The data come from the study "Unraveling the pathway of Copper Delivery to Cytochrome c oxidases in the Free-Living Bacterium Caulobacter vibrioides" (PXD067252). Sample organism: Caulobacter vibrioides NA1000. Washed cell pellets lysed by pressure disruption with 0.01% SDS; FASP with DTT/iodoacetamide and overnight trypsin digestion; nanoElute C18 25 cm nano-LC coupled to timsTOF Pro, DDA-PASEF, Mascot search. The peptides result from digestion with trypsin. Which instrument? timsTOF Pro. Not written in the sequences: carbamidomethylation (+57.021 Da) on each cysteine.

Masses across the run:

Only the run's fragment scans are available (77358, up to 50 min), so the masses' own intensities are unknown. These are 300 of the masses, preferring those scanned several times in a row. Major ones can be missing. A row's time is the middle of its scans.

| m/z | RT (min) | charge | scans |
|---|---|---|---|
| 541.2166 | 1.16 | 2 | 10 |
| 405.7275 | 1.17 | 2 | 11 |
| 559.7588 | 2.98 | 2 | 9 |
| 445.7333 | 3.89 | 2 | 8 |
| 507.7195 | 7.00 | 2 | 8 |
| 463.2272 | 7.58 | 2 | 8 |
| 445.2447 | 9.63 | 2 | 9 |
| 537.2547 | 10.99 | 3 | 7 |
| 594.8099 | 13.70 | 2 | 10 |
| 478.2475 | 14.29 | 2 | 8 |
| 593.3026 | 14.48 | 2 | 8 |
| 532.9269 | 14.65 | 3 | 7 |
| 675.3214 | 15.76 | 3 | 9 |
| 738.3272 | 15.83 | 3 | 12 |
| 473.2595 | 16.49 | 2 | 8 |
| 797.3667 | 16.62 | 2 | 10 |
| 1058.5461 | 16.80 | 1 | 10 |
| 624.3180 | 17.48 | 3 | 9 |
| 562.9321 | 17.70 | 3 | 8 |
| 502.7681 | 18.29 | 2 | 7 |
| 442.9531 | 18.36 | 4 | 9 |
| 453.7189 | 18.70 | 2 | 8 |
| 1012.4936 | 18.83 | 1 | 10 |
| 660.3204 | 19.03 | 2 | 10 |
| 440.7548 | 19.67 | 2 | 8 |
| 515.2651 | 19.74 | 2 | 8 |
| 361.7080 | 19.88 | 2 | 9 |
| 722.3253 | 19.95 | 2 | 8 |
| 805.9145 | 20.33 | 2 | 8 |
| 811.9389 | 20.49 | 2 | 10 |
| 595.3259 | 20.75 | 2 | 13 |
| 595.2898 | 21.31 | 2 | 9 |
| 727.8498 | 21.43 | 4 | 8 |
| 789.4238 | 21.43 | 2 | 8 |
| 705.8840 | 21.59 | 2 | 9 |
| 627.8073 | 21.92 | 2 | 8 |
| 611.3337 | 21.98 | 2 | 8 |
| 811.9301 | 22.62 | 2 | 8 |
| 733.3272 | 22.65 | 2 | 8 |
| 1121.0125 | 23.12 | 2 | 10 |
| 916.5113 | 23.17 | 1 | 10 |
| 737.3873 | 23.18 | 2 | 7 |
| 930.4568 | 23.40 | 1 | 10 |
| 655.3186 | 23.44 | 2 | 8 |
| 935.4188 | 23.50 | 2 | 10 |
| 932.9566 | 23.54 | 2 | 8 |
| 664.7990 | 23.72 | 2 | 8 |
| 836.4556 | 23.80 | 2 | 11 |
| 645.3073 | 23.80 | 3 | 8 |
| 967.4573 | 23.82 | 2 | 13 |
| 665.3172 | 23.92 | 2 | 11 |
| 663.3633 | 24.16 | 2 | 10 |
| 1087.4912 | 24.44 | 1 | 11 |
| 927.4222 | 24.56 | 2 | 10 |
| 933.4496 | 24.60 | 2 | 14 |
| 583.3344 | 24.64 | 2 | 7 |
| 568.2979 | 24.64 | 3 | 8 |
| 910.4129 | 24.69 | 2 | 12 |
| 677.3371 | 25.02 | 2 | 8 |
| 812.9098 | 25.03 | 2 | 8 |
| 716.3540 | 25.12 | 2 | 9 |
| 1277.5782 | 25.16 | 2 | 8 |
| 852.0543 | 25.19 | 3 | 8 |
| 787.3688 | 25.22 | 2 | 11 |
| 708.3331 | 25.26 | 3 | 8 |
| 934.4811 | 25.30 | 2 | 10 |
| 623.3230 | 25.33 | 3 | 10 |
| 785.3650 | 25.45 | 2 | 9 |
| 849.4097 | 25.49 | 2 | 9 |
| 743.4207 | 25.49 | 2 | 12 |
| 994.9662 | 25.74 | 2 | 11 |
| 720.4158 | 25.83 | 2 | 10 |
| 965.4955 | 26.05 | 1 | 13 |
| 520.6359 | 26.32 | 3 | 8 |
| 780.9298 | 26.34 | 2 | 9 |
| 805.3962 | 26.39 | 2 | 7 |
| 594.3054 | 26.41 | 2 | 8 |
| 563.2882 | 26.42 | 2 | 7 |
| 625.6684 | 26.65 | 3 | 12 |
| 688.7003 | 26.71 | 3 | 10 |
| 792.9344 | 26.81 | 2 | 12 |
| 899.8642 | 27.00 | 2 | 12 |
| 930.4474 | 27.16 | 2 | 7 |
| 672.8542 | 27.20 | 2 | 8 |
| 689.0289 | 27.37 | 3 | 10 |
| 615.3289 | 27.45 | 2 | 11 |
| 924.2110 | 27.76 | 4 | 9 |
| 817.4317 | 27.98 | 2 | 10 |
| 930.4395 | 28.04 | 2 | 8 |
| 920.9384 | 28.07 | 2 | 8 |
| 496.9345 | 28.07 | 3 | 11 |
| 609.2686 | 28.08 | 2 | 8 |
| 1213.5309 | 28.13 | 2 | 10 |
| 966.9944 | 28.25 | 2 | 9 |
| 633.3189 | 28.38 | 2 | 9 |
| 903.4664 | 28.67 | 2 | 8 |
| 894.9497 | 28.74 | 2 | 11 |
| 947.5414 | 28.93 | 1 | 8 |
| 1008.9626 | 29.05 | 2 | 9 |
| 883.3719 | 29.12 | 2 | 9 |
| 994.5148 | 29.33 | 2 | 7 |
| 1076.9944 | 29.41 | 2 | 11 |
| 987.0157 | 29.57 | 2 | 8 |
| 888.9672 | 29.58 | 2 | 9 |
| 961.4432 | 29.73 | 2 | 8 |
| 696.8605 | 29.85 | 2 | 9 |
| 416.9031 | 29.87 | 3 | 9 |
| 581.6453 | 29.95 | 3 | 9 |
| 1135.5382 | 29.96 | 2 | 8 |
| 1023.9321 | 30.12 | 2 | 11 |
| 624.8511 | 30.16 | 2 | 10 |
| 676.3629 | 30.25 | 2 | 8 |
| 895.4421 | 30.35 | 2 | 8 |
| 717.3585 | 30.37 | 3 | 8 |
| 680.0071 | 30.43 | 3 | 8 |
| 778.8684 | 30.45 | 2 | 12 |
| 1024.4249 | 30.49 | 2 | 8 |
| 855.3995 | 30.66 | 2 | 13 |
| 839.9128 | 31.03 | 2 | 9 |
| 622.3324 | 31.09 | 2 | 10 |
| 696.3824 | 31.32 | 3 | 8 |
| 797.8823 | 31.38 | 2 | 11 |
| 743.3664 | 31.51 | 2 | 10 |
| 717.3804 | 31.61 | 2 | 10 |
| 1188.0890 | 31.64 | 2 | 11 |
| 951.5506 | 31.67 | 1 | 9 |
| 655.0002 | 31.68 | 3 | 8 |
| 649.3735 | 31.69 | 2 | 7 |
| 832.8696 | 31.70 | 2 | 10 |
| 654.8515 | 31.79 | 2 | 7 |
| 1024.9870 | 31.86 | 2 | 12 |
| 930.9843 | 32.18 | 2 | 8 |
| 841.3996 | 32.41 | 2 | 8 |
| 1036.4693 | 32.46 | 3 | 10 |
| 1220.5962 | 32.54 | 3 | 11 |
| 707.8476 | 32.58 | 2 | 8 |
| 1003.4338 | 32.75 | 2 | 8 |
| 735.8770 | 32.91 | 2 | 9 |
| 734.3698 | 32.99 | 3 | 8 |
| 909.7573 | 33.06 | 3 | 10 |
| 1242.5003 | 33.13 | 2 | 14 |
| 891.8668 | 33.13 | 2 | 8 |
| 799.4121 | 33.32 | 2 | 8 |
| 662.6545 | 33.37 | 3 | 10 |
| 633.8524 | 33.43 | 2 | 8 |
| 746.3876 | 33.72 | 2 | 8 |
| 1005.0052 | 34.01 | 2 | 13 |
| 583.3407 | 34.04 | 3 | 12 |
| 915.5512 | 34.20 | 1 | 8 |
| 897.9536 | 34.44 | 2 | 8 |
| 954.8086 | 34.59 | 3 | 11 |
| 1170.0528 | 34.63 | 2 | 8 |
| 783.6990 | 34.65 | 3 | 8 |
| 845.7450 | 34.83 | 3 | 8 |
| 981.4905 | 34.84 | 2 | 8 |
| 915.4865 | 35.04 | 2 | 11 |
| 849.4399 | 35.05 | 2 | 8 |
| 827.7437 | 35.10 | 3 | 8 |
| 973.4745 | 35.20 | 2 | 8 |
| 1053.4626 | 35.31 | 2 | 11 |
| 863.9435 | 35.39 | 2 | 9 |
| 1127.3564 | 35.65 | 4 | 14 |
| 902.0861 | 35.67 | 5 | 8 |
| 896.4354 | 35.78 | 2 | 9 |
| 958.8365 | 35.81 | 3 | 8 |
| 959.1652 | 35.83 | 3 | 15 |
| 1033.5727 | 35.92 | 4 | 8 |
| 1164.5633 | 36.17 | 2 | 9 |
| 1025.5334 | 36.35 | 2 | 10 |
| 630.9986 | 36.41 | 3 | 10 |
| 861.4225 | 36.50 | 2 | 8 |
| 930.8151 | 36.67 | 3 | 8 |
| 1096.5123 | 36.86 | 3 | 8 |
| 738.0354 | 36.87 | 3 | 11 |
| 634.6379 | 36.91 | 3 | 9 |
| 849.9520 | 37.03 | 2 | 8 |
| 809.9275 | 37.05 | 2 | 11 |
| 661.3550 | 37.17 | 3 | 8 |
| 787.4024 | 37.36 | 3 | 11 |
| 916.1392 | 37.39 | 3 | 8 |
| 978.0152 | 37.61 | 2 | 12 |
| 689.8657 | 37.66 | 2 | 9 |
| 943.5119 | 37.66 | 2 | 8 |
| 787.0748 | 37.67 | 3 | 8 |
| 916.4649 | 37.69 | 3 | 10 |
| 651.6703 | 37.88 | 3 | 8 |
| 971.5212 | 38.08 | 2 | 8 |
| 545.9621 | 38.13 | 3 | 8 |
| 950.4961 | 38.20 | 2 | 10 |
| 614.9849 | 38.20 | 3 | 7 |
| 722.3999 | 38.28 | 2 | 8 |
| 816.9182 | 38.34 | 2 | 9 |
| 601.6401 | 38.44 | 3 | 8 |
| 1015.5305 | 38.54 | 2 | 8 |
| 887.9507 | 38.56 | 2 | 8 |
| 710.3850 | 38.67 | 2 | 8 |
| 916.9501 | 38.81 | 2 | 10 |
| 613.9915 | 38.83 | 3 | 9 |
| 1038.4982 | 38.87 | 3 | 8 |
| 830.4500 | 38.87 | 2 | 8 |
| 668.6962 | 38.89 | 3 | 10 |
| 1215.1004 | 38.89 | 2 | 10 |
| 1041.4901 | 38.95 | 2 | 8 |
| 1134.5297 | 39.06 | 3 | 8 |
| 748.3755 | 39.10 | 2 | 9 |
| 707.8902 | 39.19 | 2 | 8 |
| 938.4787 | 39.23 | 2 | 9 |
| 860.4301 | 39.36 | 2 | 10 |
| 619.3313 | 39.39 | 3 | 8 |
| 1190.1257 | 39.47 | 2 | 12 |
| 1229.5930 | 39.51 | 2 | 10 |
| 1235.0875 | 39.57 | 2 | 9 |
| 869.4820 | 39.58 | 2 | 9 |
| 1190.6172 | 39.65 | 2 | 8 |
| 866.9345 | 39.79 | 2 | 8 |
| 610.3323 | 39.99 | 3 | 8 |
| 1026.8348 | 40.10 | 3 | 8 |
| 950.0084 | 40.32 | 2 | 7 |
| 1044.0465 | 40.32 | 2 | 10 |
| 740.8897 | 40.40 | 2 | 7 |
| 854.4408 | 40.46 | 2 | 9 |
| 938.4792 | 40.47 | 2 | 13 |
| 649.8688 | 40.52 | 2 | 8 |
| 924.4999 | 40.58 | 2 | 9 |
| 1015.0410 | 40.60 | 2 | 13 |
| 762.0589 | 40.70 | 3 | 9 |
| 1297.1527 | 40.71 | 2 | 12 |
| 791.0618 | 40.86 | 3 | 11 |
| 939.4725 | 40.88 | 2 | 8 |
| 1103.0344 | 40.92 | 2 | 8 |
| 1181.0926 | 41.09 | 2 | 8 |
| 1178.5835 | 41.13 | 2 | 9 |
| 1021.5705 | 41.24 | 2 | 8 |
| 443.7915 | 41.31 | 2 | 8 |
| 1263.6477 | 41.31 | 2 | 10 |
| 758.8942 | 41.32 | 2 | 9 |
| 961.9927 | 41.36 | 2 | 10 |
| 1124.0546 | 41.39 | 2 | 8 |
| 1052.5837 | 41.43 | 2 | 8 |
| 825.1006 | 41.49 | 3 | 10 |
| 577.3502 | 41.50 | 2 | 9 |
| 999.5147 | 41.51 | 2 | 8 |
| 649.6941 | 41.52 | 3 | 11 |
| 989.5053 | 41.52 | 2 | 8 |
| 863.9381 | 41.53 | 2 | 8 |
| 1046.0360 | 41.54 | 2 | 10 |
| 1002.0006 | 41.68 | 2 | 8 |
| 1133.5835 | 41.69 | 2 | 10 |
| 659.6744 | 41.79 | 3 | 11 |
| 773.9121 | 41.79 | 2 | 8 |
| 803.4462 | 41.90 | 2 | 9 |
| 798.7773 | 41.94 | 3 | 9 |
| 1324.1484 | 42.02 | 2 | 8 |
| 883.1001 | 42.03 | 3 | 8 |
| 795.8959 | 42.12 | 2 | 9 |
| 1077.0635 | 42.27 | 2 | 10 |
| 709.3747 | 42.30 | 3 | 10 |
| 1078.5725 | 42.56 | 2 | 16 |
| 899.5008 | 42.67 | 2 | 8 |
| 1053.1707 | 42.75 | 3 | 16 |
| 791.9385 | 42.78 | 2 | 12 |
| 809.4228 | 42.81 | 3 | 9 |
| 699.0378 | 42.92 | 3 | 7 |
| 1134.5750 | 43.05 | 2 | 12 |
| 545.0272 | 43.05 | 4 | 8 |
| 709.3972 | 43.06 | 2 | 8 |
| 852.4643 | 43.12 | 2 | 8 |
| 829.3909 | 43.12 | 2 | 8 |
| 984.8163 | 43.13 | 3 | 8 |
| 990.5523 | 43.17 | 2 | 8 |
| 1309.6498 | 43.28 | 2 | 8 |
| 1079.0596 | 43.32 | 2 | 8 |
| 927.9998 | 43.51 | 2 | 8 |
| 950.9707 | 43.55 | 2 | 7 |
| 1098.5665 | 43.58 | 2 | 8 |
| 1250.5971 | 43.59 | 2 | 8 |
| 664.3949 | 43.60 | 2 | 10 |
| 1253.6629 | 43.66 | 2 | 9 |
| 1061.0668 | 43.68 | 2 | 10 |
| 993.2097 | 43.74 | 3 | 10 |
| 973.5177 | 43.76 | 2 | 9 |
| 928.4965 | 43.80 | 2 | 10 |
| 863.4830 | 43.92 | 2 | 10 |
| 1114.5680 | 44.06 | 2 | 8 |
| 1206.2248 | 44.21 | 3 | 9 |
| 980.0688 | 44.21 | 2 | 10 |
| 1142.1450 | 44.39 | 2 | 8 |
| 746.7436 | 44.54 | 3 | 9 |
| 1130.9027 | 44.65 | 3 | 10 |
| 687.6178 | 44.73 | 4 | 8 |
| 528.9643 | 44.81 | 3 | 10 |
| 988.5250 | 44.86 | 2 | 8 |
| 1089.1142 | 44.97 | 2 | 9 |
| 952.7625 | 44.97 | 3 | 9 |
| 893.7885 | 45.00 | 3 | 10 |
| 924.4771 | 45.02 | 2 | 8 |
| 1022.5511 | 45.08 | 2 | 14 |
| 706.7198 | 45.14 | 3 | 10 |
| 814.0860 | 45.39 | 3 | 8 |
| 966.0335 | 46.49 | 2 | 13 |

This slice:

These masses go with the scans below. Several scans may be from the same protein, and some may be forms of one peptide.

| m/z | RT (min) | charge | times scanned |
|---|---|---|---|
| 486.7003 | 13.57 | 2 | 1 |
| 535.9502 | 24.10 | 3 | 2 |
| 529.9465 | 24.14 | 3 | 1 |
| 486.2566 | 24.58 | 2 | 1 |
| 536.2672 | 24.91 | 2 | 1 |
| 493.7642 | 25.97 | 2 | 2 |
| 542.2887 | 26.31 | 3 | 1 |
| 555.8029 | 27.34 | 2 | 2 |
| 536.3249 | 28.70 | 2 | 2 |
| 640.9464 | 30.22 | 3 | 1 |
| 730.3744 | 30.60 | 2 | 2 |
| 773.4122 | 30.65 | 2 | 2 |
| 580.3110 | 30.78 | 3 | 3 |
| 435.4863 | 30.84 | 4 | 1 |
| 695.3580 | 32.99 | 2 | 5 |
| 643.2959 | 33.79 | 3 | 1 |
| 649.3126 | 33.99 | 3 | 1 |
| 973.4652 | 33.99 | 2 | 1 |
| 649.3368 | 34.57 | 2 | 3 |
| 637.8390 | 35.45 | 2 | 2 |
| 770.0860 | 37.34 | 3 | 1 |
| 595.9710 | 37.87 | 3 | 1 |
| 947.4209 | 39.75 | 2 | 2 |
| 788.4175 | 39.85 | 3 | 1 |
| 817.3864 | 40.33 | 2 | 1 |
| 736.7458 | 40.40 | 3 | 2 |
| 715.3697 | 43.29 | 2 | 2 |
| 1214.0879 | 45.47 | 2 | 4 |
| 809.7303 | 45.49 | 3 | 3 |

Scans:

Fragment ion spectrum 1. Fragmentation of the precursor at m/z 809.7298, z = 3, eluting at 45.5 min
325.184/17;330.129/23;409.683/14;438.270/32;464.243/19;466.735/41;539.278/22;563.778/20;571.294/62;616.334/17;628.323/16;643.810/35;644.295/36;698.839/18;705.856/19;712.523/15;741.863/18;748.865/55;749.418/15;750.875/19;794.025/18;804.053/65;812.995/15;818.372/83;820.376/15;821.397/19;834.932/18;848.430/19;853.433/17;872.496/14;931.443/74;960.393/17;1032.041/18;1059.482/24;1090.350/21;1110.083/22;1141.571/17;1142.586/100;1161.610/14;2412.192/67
What each peak is: 325.18: internal INP, 330.13: internal DDV, 409.68: y7^2+, 438.27: internal INPL, 571.29: y10^2+, 628.32: y11^2+, 804.05: precursor-NH3^3+, 818.37: y7, 931.44: y8, 960.39: b9, 1059.48: b10, 1141.57: y10
Peptide: IMEGDALDDVINPLIAEDQAER, 0.90
Protein: Peptide chain release factor 1 (prfA, Q9A9V5)

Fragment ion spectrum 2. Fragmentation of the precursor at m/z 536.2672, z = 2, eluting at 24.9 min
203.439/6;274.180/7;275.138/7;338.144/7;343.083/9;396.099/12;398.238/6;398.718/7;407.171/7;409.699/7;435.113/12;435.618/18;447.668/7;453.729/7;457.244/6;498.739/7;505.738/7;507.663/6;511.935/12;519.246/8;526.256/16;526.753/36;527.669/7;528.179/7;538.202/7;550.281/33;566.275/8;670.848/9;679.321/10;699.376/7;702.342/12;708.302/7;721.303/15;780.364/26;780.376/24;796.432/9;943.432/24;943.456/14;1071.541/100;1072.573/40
What each peak is: 275.14: b2-NH3, 550.28: y4, 679.32: y5, 780.38: y6, 943.43: y7
Peptide: KYTEFMPR, 0.90
Protein: Uncharacterized protein (CCNA_00318, A0A0H3C499)

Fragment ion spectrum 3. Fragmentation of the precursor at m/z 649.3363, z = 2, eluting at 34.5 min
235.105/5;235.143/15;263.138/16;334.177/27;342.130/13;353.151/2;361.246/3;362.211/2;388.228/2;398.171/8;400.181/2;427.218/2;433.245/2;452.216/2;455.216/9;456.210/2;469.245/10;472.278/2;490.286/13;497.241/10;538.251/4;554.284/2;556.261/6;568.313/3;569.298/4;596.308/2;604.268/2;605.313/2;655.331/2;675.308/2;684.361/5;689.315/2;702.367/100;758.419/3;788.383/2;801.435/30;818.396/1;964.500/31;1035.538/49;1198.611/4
What each peak is: 235.14: a2, 263.14: b2, 334.18: b3, 342.13: internal PDE, 361.25: y3, 398.17: internal YAY, 455.22: internal PDEL, 469.25: a4, 472.28: y4-H2O, 490.29: y4, 497.24: b4, 556.26: internal PDELT, 568.31: a5, 596.31: b5, 605.31: y5, 684.36: y6-H2O, 702.37: y6, 801.44: y7, 964.50: y8, 1035.54: y9, 1198.61: y10
Peptide: VYAYVPDELTK, 0.99
Protein: Methyltransferase (CCNA_01415, A0A0H3C813)

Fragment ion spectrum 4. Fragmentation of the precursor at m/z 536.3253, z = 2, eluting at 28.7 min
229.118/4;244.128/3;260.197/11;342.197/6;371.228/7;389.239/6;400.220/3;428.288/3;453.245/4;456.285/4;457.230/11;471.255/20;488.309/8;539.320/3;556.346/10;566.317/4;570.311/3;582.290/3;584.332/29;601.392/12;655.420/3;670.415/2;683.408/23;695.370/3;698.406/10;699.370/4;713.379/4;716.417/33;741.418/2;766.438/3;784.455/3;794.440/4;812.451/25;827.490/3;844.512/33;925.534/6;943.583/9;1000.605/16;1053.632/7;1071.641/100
What each peak is: 229.12: internal DI, 244.13: internal KD, 260.20: y2, 371.23: y3-H2O, 389.24: y3, 400.22: internal GVKD, 453.25: b5-H2O, 457.23: internal DIVE, 471.26: b5, 488.31: y4, 601.39: y5, 683.41: b7, 698.41: y6-H2O, 716.42: y6, 784.46: a8, 794.44: b8-H2O, 812.45: b8, 827.49: y7-NH3, 844.51: y7, 925.53: b9, 943.58: y8, 1000.61: y9, 1071.64: precursor
Peptide: AGVKDIVEIK, 0.99
Protein: Phosphate-binding protein (CCNA_01583, A0A0H3C9T4)

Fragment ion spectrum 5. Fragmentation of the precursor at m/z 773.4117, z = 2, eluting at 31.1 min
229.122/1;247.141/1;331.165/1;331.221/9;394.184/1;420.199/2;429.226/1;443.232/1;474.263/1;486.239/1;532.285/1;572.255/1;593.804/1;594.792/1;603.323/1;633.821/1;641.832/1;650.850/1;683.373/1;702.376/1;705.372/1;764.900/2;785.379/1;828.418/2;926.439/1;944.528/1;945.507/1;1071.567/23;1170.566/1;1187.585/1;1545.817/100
What each peak is: 247.14: b2, 331.22: y2, 429.23: y3-NH3, 486.24: y4-NH3, 532.29: b5, 593.80: y11^2+, 603.32: b6, 641.83: y12-NH3^2+, 702.38: b7, 764.90: precursor-NH3^2+, 1071.57: y10, 1545.82: precursor
Peptide: FVLN(+0.98)GAVVQNGDRR, 0.99
Protein: Probable flagellum biosynthesis repressor protein FlbT (flbT, B8H5S2)

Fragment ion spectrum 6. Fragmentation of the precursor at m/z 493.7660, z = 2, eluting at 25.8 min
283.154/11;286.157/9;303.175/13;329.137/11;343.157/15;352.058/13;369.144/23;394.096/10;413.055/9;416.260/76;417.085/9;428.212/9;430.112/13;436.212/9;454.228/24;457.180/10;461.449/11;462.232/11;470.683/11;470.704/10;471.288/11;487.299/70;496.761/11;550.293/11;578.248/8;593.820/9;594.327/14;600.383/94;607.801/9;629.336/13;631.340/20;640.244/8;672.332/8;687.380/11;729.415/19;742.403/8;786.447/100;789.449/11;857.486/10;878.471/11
What each peak is: 303.18: y3, 369.14: b4-H2O, 416.26: y4, 487.30: y5, 600.38: y6, 729.42: y7, 786.45: y8, 857.49: y9
Peptide: EAGELALGAR, 0.99
Protein: 3'-phosphoadenosine-5'-phosphosulfate (PAPS) 3'-phosphatase family protein (CCNA_00310, A0A0H3C399)

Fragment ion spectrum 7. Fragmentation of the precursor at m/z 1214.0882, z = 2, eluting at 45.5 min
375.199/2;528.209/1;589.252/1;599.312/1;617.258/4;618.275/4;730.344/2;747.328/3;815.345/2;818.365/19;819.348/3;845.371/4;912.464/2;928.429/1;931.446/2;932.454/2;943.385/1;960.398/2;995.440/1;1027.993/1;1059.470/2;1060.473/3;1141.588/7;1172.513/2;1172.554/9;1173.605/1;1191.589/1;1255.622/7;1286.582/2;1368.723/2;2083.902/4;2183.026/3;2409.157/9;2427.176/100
Same neutral mass as scan 1, at another charge and at about the same time. The peaks in common include scan 1's b9, b10, y7, y8 and y10.
What each peak is: 375.20: y3, 528.21: b5-H2O, 617.26: b6, 618.28: y5, 730.34: b7, 747.33: y6, 818.37: y7, 845.37: b8, 931.45: y8, 932.45: y8 13C, 960.40: b9, 1059.47: b10, 1141.59: y10, 1172.55: b11, 1255.62: y11, 1286.58: b12, 1368.72: y12, 2183.03: y20, 2427.18: precursor
Peptide: IMEGDALDDVINPLIAEDQAER, 0.99
Protein: Peptide chain release factor 1 (prfA, Q9A9V5)

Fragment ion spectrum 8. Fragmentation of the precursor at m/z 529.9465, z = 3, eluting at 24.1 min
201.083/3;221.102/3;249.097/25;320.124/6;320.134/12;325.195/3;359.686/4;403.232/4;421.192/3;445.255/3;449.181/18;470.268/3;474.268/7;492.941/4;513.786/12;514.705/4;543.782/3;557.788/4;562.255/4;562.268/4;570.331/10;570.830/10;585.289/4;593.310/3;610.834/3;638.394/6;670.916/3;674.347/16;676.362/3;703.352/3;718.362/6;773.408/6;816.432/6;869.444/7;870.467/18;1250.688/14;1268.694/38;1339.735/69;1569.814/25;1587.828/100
What each peak is: 221.10: a2, 249.10: b2, 320.13: b3, 359.69: b6^2+, 403.23: y3, 449.18: b4, 474.27: y4, 513.79: y9^2+, 557.79: b10^2+, 562.27: b5, 570.33: y10^2+, 570.83: y10^2+ 13C, 585.29: y5-H2O, 593.31: b11^2+, 674.35: y6, 718.36: b6, 773.41: y7, 870.47: y8, 1250.69: y11-H2O, 1268.69: y11, 1339.74: y12, 1587.83: precursor
Peptide: (-18.01)-EHAELRPVAEAVER, 0.75
Protein: Peptide chain release factor 1 (prfA, Q9A9V5), if the peptide is right

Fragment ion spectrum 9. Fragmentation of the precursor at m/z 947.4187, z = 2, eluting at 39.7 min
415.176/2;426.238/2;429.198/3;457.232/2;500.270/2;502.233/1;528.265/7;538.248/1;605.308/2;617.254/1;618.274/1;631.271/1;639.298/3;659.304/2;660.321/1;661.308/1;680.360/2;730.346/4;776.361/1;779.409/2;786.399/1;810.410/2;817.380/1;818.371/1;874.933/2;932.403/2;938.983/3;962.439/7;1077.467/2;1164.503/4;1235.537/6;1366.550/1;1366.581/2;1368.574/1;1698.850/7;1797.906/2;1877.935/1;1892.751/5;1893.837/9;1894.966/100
What each peak is: 429.20: b4, 457.23: internal ELDV, 500.27: a5, 528.27: b5, 605.31: y5, 618.27: y11^2+, 659.30: b6, 730.35: b7, 817.38: b8, 932.40: b9, 962.44: y8, 1077.47: y9, 1164.50: y10, 1235.54: y11, 1366.58: y12, 1893.84: precursor
Peptide: AELDVMASDPEMAEMVR, 0.90
Protein: Peptide chain release factor 1 (prfA, Q9A9V5)

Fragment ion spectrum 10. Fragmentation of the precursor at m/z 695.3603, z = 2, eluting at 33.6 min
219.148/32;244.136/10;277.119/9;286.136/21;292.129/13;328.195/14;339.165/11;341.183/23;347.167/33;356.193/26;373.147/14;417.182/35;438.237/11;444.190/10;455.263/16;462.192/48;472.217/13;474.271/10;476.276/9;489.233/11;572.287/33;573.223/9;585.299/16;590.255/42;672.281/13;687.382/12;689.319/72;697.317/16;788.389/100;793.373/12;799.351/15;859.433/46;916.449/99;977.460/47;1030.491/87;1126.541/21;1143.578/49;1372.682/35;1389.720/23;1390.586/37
What each peak is: 219.15: a2, 347.17: y3, 356.19: internal LNGA, 444.19: y4-H2O, 462.19: y4, 474.27: b4, 572.29: y11^2+, 573.22: y5-NH3, 585.30: b6-NH3, 590.26: y5, 689.32: y6, 788.39: y7, 859.43: y8, 916.45: y9, 1030.49: y10, 1126.54: y11-NH3, 1143.58: y11, 1389.72: precursor
Peptide: FVLNGAVVQN(+0.98)GDR, 0.98
Protein: Probable flagellum biosynthesis repressor protein FlbT (flbT, B8H5S2)

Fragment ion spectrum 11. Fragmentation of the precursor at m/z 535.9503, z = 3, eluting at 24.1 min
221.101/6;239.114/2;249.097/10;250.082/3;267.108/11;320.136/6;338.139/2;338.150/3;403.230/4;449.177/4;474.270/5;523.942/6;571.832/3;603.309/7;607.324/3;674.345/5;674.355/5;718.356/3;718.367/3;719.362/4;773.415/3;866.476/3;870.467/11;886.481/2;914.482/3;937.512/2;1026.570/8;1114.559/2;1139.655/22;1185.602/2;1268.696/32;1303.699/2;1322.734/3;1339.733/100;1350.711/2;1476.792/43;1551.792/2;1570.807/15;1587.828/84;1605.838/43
What each peak is: 239.11: a2, 249.10: b2-H2O, 267.11: b2, 320.14: b3-H2O, 338.15: b3, 403.23: y3, 449.18: b4-H2O, 474.27: y4, 603.31: y5, 674.35: y6, 718.37: b6-H2O, 773.42: y7, 870.47: y8, 914.48: b8-H2O, 1026.57: y9, 1114.56: b10-H2O, 1139.66: y10, 1185.60: b11-H2O, 1268.70: y11, 1339.73: y12, 1476.79: y13, 1605.84: precursor
Peptide: EHAELRPVAEAVER, 0.99
Protein: Peptide chain release factor 1 (prfA, Q9A9V5)

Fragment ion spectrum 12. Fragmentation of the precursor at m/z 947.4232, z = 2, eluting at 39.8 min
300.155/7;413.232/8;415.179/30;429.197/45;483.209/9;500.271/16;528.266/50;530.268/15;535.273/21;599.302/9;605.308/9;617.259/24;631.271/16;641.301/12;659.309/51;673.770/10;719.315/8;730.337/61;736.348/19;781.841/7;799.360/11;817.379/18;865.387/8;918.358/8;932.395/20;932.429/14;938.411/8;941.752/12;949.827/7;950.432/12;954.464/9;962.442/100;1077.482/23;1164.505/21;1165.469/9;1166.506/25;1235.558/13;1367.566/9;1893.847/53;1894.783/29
Same precursor as scan 9 and at about the same time. Shared peaks include scan 9's b7, b8, b9, y5, y8, y9, y10 and y11.
What each peak is: 429.20: b4, 500.27: a5, 528.27: b5, 605.31: y5, 641.30: b6-H2O, 659.31: b6, 719.32: y6-NH3, 730.34: b7, 736.35: y6, 781.84: y14-H2O^2+, 799.36: b8-H2O, 817.38: b8, 865.39: y7, 932.40: b9, 938.41: precursor-H2O^2+, 962.44: y8, 1077.48: y9, 1164.51: y10, 1235.56: y11, 1893.85: precursor
Peptide: AELDVMASDPEMAEMVR, 0.99
Protein: Peptide chain release factor 1 (prfA, Q9A9V5)

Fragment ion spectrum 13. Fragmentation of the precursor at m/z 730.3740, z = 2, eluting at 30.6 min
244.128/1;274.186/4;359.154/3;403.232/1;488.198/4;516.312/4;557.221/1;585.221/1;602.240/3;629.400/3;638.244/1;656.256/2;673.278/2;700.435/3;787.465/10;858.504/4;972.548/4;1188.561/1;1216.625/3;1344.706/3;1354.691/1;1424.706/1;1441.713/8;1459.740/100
What each peak is: 244.13: b2, 274.19: y2, 359.15: b3, 403.23: y3, 488.20: b4, 516.31: y4, 585.22: b5-NH3, 602.24: b5, 629.40: y5, 656.26: b6-NH3, 673.28: b6, 700.44: y6, 787.47: y7, 858.50: y8, 972.55: y9, 1216.63: y11, 1344.71: y12, 1459.74: precursor
Peptide: DKDENASAILEVR, 0.99
Protein: Peptide chain release factor 1 (prfA, Q9A9V5)

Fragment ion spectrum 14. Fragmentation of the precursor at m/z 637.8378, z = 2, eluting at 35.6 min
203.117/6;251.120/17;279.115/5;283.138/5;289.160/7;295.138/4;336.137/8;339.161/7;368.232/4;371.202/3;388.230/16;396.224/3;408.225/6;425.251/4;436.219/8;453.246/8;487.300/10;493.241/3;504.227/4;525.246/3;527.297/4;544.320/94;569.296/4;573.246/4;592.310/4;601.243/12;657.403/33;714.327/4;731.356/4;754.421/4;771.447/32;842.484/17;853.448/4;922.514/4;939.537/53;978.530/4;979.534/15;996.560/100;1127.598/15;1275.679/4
What each peak is: 251.12: a2, 279.12: b2, 283.14: internal PAN, 289.16: y2, 336.14: b3, 371.20: y3-NH3, 388.23: y3, 396.22: internal PANL, 453.25: internal PANLG, 487.30: y4, 504.23: b5, 527.30: y5-NH3, 544.32: y5, 601.24: b6-NH3, 657.40: y6, 714.33: b7-NH3, 731.36: b7, 754.42: y7-NH3, 771.45: y7, 842.48: y8, 922.51: y9-NH3, 939.54: y9, 979.53: y10-NH3, 996.56: y10, 1127.60: y11
Peptide: FMGPANLGVVNR, 0.99
Protein: Methyltransferase (CCNA_01415, A0A0H3C813)

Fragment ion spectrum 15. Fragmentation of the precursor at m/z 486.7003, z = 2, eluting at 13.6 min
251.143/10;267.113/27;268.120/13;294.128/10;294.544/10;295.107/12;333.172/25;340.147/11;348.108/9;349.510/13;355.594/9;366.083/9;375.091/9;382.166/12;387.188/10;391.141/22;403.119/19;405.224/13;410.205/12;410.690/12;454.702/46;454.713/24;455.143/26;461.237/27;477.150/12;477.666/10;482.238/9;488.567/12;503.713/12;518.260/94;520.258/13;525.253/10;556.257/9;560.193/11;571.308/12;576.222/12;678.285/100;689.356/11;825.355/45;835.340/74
What each peak is: 267.11: a2, 295.11: b2, 333.17: y3, 387.19: y4-NH3, 391.14: b3-CH4SO, 454.70: precursor-CH4SO^2+, 455.14: b3, 461.24: y5, 518.26: y6, 576.22: b6-CH4SO, 678.29: y7, 825.36: y8
Peptide: M(+15.99)FCGGAGEK, 0.99
Protein: Phosphate-binding protein (CCNA_01583, A0A0H3C9T4)

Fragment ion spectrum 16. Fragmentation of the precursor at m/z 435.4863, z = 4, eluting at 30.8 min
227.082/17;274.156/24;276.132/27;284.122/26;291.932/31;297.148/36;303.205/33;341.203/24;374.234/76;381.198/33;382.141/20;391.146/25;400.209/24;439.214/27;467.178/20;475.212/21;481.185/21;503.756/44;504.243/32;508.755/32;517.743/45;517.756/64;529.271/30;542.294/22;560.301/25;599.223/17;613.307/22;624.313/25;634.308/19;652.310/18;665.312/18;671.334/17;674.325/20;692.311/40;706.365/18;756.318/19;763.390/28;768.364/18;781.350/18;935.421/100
What each peak is: 276.13: internal FAG, 284.12: internal PGE, 303.21: y3, 374.23: y4, 508.76: b9-H2O^2+, 517.76: b9^2+, 624.31: a5, 634.31: b5-H2O, 652.31: b5, 674.33: b12-H2O^2+, 935.42: b8
Peptide: DKDRHPGEVLAFAGVK, 0.90
Protein: Methyltransferase (CCNA_01415, A0A0H3C813)

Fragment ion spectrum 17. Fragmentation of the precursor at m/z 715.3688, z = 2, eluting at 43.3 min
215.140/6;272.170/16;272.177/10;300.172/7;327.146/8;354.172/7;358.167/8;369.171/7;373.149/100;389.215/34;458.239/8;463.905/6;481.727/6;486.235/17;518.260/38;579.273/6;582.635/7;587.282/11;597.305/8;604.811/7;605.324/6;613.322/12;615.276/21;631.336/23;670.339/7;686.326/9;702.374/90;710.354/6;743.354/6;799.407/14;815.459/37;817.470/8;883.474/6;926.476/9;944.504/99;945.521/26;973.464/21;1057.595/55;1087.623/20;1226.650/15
What each peak is: 272.18: internal WI-CO, 300.17: internal WI, 373.15: b3, 389.22: y5, 458.24: a4, 486.24: b4, 518.26: y6, 587.28: a5, 613.32: y7-H2O, 615.28: b5, 631.34: y7, 702.37: y8, 710.35: b6-H2O, 799.41: b7, 815.46: y9, 926.48: y10-H2O, 944.50: y10, 1057.60: y11, 1226.65: y12-NH3
Peptide: DAWIELAIEGGAGK, 0.99
Protein: Phosphate-binding protein (CCNA_01583, A0A0H3C9T4)

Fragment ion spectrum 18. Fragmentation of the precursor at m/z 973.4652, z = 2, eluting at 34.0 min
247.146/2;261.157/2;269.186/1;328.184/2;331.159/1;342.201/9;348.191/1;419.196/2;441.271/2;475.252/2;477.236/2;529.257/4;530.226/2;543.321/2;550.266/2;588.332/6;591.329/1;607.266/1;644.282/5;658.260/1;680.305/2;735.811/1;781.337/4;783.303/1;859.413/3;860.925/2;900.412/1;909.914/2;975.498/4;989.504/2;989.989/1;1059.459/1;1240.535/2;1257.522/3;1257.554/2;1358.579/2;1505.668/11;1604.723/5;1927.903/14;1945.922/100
What each peak is: 261.16: y2, 328.18: internal DLV, 342.20: b3, 348.19: internal VFT, 441.27: b4, 475.25: internal DLVF, 529.26: y4, 588.33: b5, 644.28: y5, 781.34: y6, 859.41: y14^2+, 900.41: b15^2+, 1240.54: y10-NH3, 1257.55: y10, 1358.58: y11, 1505.67: y12, 1604.72: y13, 1945.92: precursor
Peptide: LDLVFTAQNYHDMHNK, 0.99
Protein: Methyltransferase (CCNA_01415, A0A0H3C813)

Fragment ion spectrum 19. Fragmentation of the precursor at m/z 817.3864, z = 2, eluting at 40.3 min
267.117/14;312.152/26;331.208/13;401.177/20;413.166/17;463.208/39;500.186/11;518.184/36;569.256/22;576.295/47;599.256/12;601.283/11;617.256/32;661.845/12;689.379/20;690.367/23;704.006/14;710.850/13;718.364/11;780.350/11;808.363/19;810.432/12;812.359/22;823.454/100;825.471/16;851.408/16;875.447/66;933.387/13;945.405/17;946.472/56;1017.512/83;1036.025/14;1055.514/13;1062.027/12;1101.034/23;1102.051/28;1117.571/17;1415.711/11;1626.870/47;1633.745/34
What each peak is: 463.21: y3, 500.19: b4-H2O, 518.18: b4, 576.30: y4, 599.26: b5-H2O, 617.26: b5, 689.38: y5, 812.36: b8-H2O, 875.45: y7, 945.41: b9, 946.47: y8, 1017.51: y9
Peptide: SEWDVAAADLICQR, 0.99
Protein: 3'-phosphoadenosine-5'-phosphosulfate (PAPS) 3'-phosphatase family protein (CCNA_00310, A0A0H3C399)

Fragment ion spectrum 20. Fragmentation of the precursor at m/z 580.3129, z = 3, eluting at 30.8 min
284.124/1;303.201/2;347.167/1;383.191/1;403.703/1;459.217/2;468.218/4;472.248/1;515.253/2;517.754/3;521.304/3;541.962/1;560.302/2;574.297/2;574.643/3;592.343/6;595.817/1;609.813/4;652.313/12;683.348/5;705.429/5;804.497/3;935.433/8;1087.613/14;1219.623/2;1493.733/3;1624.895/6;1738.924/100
The same neutral mass as scan 16, in a different charge state and at about the same time. Shared peaks include scan 16's b5, b8, b9^2+ and y3.
What each peak is: 284.12: internal PGE, 303.20: y3, 383.19: internal PGEV, 403.70: b7^2+, 459.22: b8-H2O^2+, 468.22: b8^2+, 515.25: b4, 517.75: b9^2+, 521.30: y5, 574.30: b10^2+, 574.64: precursor-NH3^3+, 592.34: y6, 609.81: b11^2+, 652.31: b5, 683.35: b12^2+, 705.43: y7, 804.50: y8, 935.43: b8, 1087.61: y11, 1493.73: b14, 1738.92: precursor
Peptide: DKDRHPGEVLAFAGVK, 0.99
Protein: Methyltransferase (CCNA_01415, A0A0H3C813)

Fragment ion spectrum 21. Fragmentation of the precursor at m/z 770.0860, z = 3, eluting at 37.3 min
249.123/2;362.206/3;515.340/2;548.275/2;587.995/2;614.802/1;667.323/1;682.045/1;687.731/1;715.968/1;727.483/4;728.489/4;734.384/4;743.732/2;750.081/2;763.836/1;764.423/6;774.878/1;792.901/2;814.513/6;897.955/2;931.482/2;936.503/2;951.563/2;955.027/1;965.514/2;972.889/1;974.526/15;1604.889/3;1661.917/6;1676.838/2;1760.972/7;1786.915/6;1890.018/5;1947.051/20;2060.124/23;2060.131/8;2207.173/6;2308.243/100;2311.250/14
What each peak is: 249.12: b2, 362.21: b3, 515.34: y4, 548.28: b5, 727.48: y6, 764.42: precursor-NH3^3+, 814.51: y7, 936.50: y17-H2O^2+, 951.56: y8, 965.51: y18-NH3^2+, 1604.89: y14, 1661.92: y15, 1676.84: b16-H2O, 1760.97: y16, 1890.02: y17, 1947.05: y18, 2060.12: y19, 2207.17: y20, 2308.24: precursor
Peptide: TFLGEVGPRPSTDHSLVLLNR, 0.99
Protein: Uncharacterized protein (CCNA_00318, A0A0H3C499)

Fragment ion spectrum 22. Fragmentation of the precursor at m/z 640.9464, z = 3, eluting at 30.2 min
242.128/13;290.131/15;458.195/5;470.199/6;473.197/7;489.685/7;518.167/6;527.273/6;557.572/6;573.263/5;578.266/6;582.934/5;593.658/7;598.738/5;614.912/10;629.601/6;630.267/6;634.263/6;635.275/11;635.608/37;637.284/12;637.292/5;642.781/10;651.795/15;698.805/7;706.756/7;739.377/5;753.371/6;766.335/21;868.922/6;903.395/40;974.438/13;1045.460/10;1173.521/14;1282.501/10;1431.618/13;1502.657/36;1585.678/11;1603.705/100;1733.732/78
What each peak is: 290.13: a2, 578.27: y10-H2O^2+, 634.26: b11-NH3^2+, 635.28: precursor-NH3^3+, 637.29: y5, 642.78: b11^2+, 651.80: y11^2+, 766.34: y6, 903.40: y7, 974.44: y8, 1045.46: y9, 1173.52: y10, 1431.62: y12, 1502.66: y13, 1585.68: y14-H2O, 1603.71: y14
Peptide: WMTAEEQAAHEAEFDR, 0.99
Protein: Uncharacterized protein (CCNA_00318, A0A0H3C499)

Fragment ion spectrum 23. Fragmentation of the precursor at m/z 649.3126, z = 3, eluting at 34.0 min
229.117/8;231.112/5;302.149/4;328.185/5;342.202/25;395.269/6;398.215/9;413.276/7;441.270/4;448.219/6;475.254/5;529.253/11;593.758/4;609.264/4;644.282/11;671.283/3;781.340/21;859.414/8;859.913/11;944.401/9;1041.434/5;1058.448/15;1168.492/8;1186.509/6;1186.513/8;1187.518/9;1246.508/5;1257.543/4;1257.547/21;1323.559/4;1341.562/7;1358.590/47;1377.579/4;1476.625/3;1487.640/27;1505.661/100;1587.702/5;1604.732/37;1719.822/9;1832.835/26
Same neutral mass as scan 18, at another charge and at about the same time. Shared peaks include scan 18's y4, y5, y6, y10, y11, y12, y13 and y14^2+.
What each peak is: 229.12: b2, 328.19: internal DLV, 342.20: b3, 398.22: y3, 413.28: a4, 441.27: b4, 448.22: internal FTAQ, 475.25: internal DLVF, 529.25: y4, 593.76: y9^2+, 644.28: y5, 671.28: y11-NH3^2+, 781.34: y6, 859.41: y14^2+, 859.91: y14^2+ 13C, 944.40: y7, 1058.45: y8, 1168.49: y9-H2O, 1186.51: y9, 1187.52: y9 13C, 1257.54: y10, 1341.56: y11-NH3, 1358.59: y11, 1487.64: y12-H2O, 1505.66: y12, 1587.70: y13-NH3, 1604.73: y13, 1832.84: y15
Peptide: LDLVFTAQNYHDMHNK, 0.99
Protein: Methyltransferase (CCNA_01415, A0A0H3C813)

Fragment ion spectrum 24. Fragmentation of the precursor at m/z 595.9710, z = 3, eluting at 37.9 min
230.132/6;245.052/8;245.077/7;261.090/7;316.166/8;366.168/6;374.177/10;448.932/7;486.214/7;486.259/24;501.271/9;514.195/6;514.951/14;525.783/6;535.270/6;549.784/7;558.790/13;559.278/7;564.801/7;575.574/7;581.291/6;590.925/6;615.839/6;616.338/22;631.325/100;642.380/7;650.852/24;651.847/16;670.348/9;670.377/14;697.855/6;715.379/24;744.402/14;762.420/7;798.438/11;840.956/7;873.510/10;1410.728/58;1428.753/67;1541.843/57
What each peak is: 245.08: b2, 261.09: internal ME, 316.17: y5^2+, 486.21: b4, 486.26: internal LDEK, 501.27: y8^2+, 549.78: y9-H2O^2+, 558.79: y9^2+, 631.33: y5, 650.85: y11^2+, 670.35: b6, 744.40: y6, 762.42: y13-H2O^2+, 1410.73: y12-H2O, 1428.75: y12, 1541.84: y13
Peptide: DEIQALDEKLPVMER, 0.99
Protein: Peptide chain release factor 1 (prfA, Q9A9V5)

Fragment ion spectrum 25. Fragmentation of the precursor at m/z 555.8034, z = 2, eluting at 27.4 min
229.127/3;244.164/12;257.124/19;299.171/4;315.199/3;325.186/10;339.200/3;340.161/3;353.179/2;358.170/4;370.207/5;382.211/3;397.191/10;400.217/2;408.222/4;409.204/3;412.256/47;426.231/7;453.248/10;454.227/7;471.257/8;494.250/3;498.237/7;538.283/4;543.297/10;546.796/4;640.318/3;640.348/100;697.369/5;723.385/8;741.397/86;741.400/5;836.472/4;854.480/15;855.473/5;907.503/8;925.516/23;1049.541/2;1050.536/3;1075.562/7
What each peak is: 229.13: a3, 244.16: y2, 257.12: b3, 299.17: internal NAL, 315.20: y3, 353.18: b4-NH3, 370.21: b4, 397.19: internal PMPA, 400.22: internal NALT, 412.26: y4, 453.25: b5-H2O, 454.23: b5-NH3, 471.26: b5, 543.30: y5, 546.80: precursor-H2O^2+, 640.35: y6, 723.39: y7-H2O, 741.40: y7, 836.47: y8-H2O, 854.48: y8, 907.50: y9-H2O, 925.52: y9
Peptide: ANALTPMPAPK, 0.99
Protein: Phosphate-binding protein (CCNA_01583, A0A0H3C9T4)

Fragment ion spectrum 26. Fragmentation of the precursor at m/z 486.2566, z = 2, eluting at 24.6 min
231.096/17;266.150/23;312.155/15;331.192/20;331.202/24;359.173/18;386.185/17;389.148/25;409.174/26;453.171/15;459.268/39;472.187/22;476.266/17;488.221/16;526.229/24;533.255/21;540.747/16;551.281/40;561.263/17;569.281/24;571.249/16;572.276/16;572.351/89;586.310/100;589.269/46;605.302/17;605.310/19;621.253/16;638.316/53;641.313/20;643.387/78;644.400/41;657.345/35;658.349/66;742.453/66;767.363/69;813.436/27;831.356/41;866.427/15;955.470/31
What each peak is: 569.28: y4-NH3, 586.31: y4, 657.35: y5, 813.44: y7
Peptide: GTGVAPQWR, 0.90
Protein: Uncharacterized protein (CCNA_00318, A0A0H3C499)

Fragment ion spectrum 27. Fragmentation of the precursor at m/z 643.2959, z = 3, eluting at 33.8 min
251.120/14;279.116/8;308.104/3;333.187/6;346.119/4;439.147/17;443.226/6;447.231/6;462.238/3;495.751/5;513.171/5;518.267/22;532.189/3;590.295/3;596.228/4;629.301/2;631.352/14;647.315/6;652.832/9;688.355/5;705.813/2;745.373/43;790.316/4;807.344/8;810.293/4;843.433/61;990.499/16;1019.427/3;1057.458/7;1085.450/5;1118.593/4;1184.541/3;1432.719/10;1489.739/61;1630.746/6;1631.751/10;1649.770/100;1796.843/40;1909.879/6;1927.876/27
What each peak is: 251.12: a2, 279.12: b2, 308.10: internal FC, 333.19: y3, 346.12: internal CGGA, 439.15: b3, 447.23: y4, 462.24: internal GEKF, 495.75: y9^2+, 518.27: y5, 631.35: y6, 652.83: y12^2+, 688.36: y13^2+, 705.81: b13^2+, 745.37: y15^2+, 810.29: b8, 843.43: y8, 990.50: y9, 1057.46: a10, 1085.45: b10, 1118.59: y10, 1432.72: y14, 1489.74: y15, 1631.75: y16-H2O, 1649.77: y16, 1796.84: y17, 1927.88: precursor
Peptide: MFCGGAGEKFPDIANASR, 0.99
Protein: Phosphate-binding protein (CCNA_01583, A0A0H3C9T4)

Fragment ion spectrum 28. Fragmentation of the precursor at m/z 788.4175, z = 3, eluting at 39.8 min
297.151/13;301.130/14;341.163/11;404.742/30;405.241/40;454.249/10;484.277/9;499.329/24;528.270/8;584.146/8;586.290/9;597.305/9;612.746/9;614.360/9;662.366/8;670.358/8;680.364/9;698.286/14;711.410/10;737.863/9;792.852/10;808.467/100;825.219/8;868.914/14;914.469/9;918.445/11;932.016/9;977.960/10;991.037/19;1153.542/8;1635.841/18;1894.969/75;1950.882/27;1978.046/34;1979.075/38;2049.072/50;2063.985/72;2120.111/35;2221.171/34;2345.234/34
What each peak is: 297.15: b4-H2O, 404.74: y7^2+, 499.33: y4, 614.36: y5, 662.37: internal PPDPVR, 711.41: y6, 808.47: y7, 932.02: y16^2+, 1978.05: y17, 2049.07: y18, 2120.11: y19, 2221.17: y20
Peptide: AATAADLINENATWLPPDPVRK, 0.90
Protein: Uncharacterized protein (CCNA_00318, A0A0H3C499)

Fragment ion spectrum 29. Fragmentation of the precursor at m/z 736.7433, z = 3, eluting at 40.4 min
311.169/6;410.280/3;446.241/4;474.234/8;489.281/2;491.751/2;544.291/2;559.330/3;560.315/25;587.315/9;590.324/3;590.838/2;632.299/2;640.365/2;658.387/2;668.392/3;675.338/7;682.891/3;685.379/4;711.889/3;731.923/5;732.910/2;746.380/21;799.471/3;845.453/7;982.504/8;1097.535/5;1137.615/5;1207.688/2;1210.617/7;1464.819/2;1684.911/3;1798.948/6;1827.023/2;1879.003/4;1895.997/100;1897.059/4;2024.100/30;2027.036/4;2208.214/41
What each peak is: 311.17: internal PGGV, 410.28: b4, 474.23: internal PGGVY, 489.28: y5, 491.75: y10^2+, 560.32: y6, 587.32: internal PGGVYL, 675.34: y7, 711.89: y14^2+, 731.92: b14^2+, 746.38: y8, 845.45: y9, 982.50: y10, 1097.54: y11, 1210.62: y12, 1684.91: y16, 1798.95: y18, 1879.00: y19-NH3, 1896.00: y19, 2024.10: y20, 2208.21: precursor
Peptide: ALKPGGVYLVLDHVADAGSGLR, 0.99
Protein: Methyltransferase (CCNA_01415, A0A0H3C813)

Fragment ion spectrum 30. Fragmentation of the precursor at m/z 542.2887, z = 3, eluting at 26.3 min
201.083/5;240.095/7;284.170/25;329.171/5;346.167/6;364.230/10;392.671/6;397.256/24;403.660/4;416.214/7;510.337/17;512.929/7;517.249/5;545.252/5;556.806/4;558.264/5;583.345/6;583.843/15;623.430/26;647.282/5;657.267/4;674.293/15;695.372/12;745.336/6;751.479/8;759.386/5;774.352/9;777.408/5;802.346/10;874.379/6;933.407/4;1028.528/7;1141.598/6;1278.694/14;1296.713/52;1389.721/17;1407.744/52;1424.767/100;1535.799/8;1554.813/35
What each peak is: 201.08: b2, 284.17: y2, 397.26: y3, 510.34: y4, 545.25: internal EQMR, 558.26: b9^2+, 583.35: y9^2+, 623.43: y5, 745.34: b6, 751.48: y6, 777.41: y12^2+, 874.38: b7, 1278.69: y10-H2O, 1296.71: y10, 1407.74: y11-NH3, 1424.77: y11, 1535.80: y12-H2O
Peptide: AEQMREEQLLLHK, 0.99
Protein: Uncharacterized protein (CCNA_00318, A0A0H3C499)

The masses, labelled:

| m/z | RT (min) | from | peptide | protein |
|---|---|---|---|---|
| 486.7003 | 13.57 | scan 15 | M(+15.99)FCGGAGEK | Phosphate-binding protein (A0A0H3C9T4) |
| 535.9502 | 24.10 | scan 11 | EHAELRPVAEAVER | prfA |
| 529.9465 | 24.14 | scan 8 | (-18.01)-EHAELRPVAEAVER (uncertain) | prfA, if the peptide is right |
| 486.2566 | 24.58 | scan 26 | GTGVAPQWR | Uncharacterized protein (A0A0H3C499) |
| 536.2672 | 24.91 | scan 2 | KYTEFMPR | Uncharacterized protein (A0A0H3C499) |
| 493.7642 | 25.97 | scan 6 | EAGELALGAR | 3'-phosphoadenosine-5'-phosphosulfate (PAPS) 3'-phosphatase family protein (A0A0H3C399) |
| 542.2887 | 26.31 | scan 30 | AEQMREEQLLLHK | Uncharacterized protein (A0A0H3C499) |
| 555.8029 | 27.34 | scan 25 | ANALTPMPAPK | Phosphate-binding protein (A0A0H3C9T4) |
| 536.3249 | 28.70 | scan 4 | AGVKDIVEIK | Phosphate-binding protein (A0A0H3C9T4) |
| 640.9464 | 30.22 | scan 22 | WMTAEEQAAHEAEFDR | Uncharacterized protein (A0A0H3C499) |
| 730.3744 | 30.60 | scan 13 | DKDENASAILEVR | prfA |
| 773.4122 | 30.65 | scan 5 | FVLN(+0.98)GAVVQNGDRR | flbT |
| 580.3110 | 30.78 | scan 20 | DKDRHPGEVLAFAGVK | Methyltransferase (A0A0H3C813) |
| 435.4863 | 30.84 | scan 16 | DKDRHPGEVLAFAGVK | Methyltransferase (A0A0H3C813) |
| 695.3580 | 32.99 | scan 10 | FVLNGAVVQN(+0.98)GDR | flbT |
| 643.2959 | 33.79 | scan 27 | MFCGGAGEKFPDIANASR | Phosphate-binding protein (A0A0H3C9T4) |
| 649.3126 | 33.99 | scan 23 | LDLVFTAQNYHDMHNK | Methyltransferase (A0A0H3C813) |
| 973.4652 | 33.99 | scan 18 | LDLVFTAQNYHDMHNK | Methyltransferase (A0A0H3C813) |
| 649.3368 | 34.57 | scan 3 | VYAYVPDELTK | Methyltransferase (A0A0H3C813) |
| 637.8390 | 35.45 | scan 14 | FMGPANLGVVNR | Methyltransferase (A0A0H3C813) |
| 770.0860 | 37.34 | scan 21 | TFLGEVGPRPSTDHSLVLLNR | Uncharacterized protein (A0A0H3C499) |
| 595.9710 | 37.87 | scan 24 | DEIQALDEKLPVMER | prfA |
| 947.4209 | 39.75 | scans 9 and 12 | AELDVMASDPEMAEMVR | prfA |
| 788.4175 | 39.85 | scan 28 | AATAADLINENATWLPPDPVRK | Uncharacterized protein (A0A0H3C499) |
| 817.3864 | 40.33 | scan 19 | SEWDVAAADLICQR | 3'-phosphoadenosine-5'-phosphosulfate (PAPS) 3'-phosphatase family protein (A0A0H3C399) |
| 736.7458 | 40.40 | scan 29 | ALKPGGVYLVLDHVADAGSGLR | Methyltransferase (A0A0H3C813) |
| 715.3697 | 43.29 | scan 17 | DAWIELAIEGGAGK | Phosphate-binding protein (A0A0H3C9T4) |
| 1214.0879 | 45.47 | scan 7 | IMEGDALDDVINPLIAEDQAER | prfA |
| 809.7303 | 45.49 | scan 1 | IMEGDALDDVINPLIAEDQAER | prfA |

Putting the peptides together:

- Scans 1, 7, 9, 11, 12, 13 and 24: 5 peptides of Peptide chain release factor 1 (prfA, Q9A9V5). These scans cover residues 37-50, 59-90, 100-112 and 326-347 of its 356 residues. Scan 8 may belong here too.
- Scans 2, 21, 22, 26, 28 and 30: 6 peptides of Uncharacterized protein (CCNA_00318, A0A0H3C499). These scans cover residues 42-50, 54-74, 86-101, 104-116, 175-196 and 264-271 of its 319 residues.
- Scans 3, 14, 16, 18, 20, 23 and 29: 5 peptides of Methyltransferase (CCNA_01415, A0A0H3C813). These scans cover residues 59-74, 103-113, 149-176 and 181-202 of its 265 residues.
- Scans 4, 15, 17, 25 and 27: 5 peptides of Phosphate-binding protein (CCNA_01583, A0A0H3C9T4). These scans cover residues 68-85, 98-107, 178-191 and 335-345 of its 346 residues.
- Scans 5 and 10: 2 peptides of Probable flagellum biosynthesis repressor protein FlbT (flbT, B8H5S2). These scans cover residues 13-26 of its 141 residues.
- Scans 6 and 19: 2 peptides of 3'-phosphoadenosine-5'-phosphosulfate (PAPS) 3'-phosphatase family protein (CCNA_00310, A0A0H3C399). These scans cover residues 13-22 and 200-213 of its 259 residues.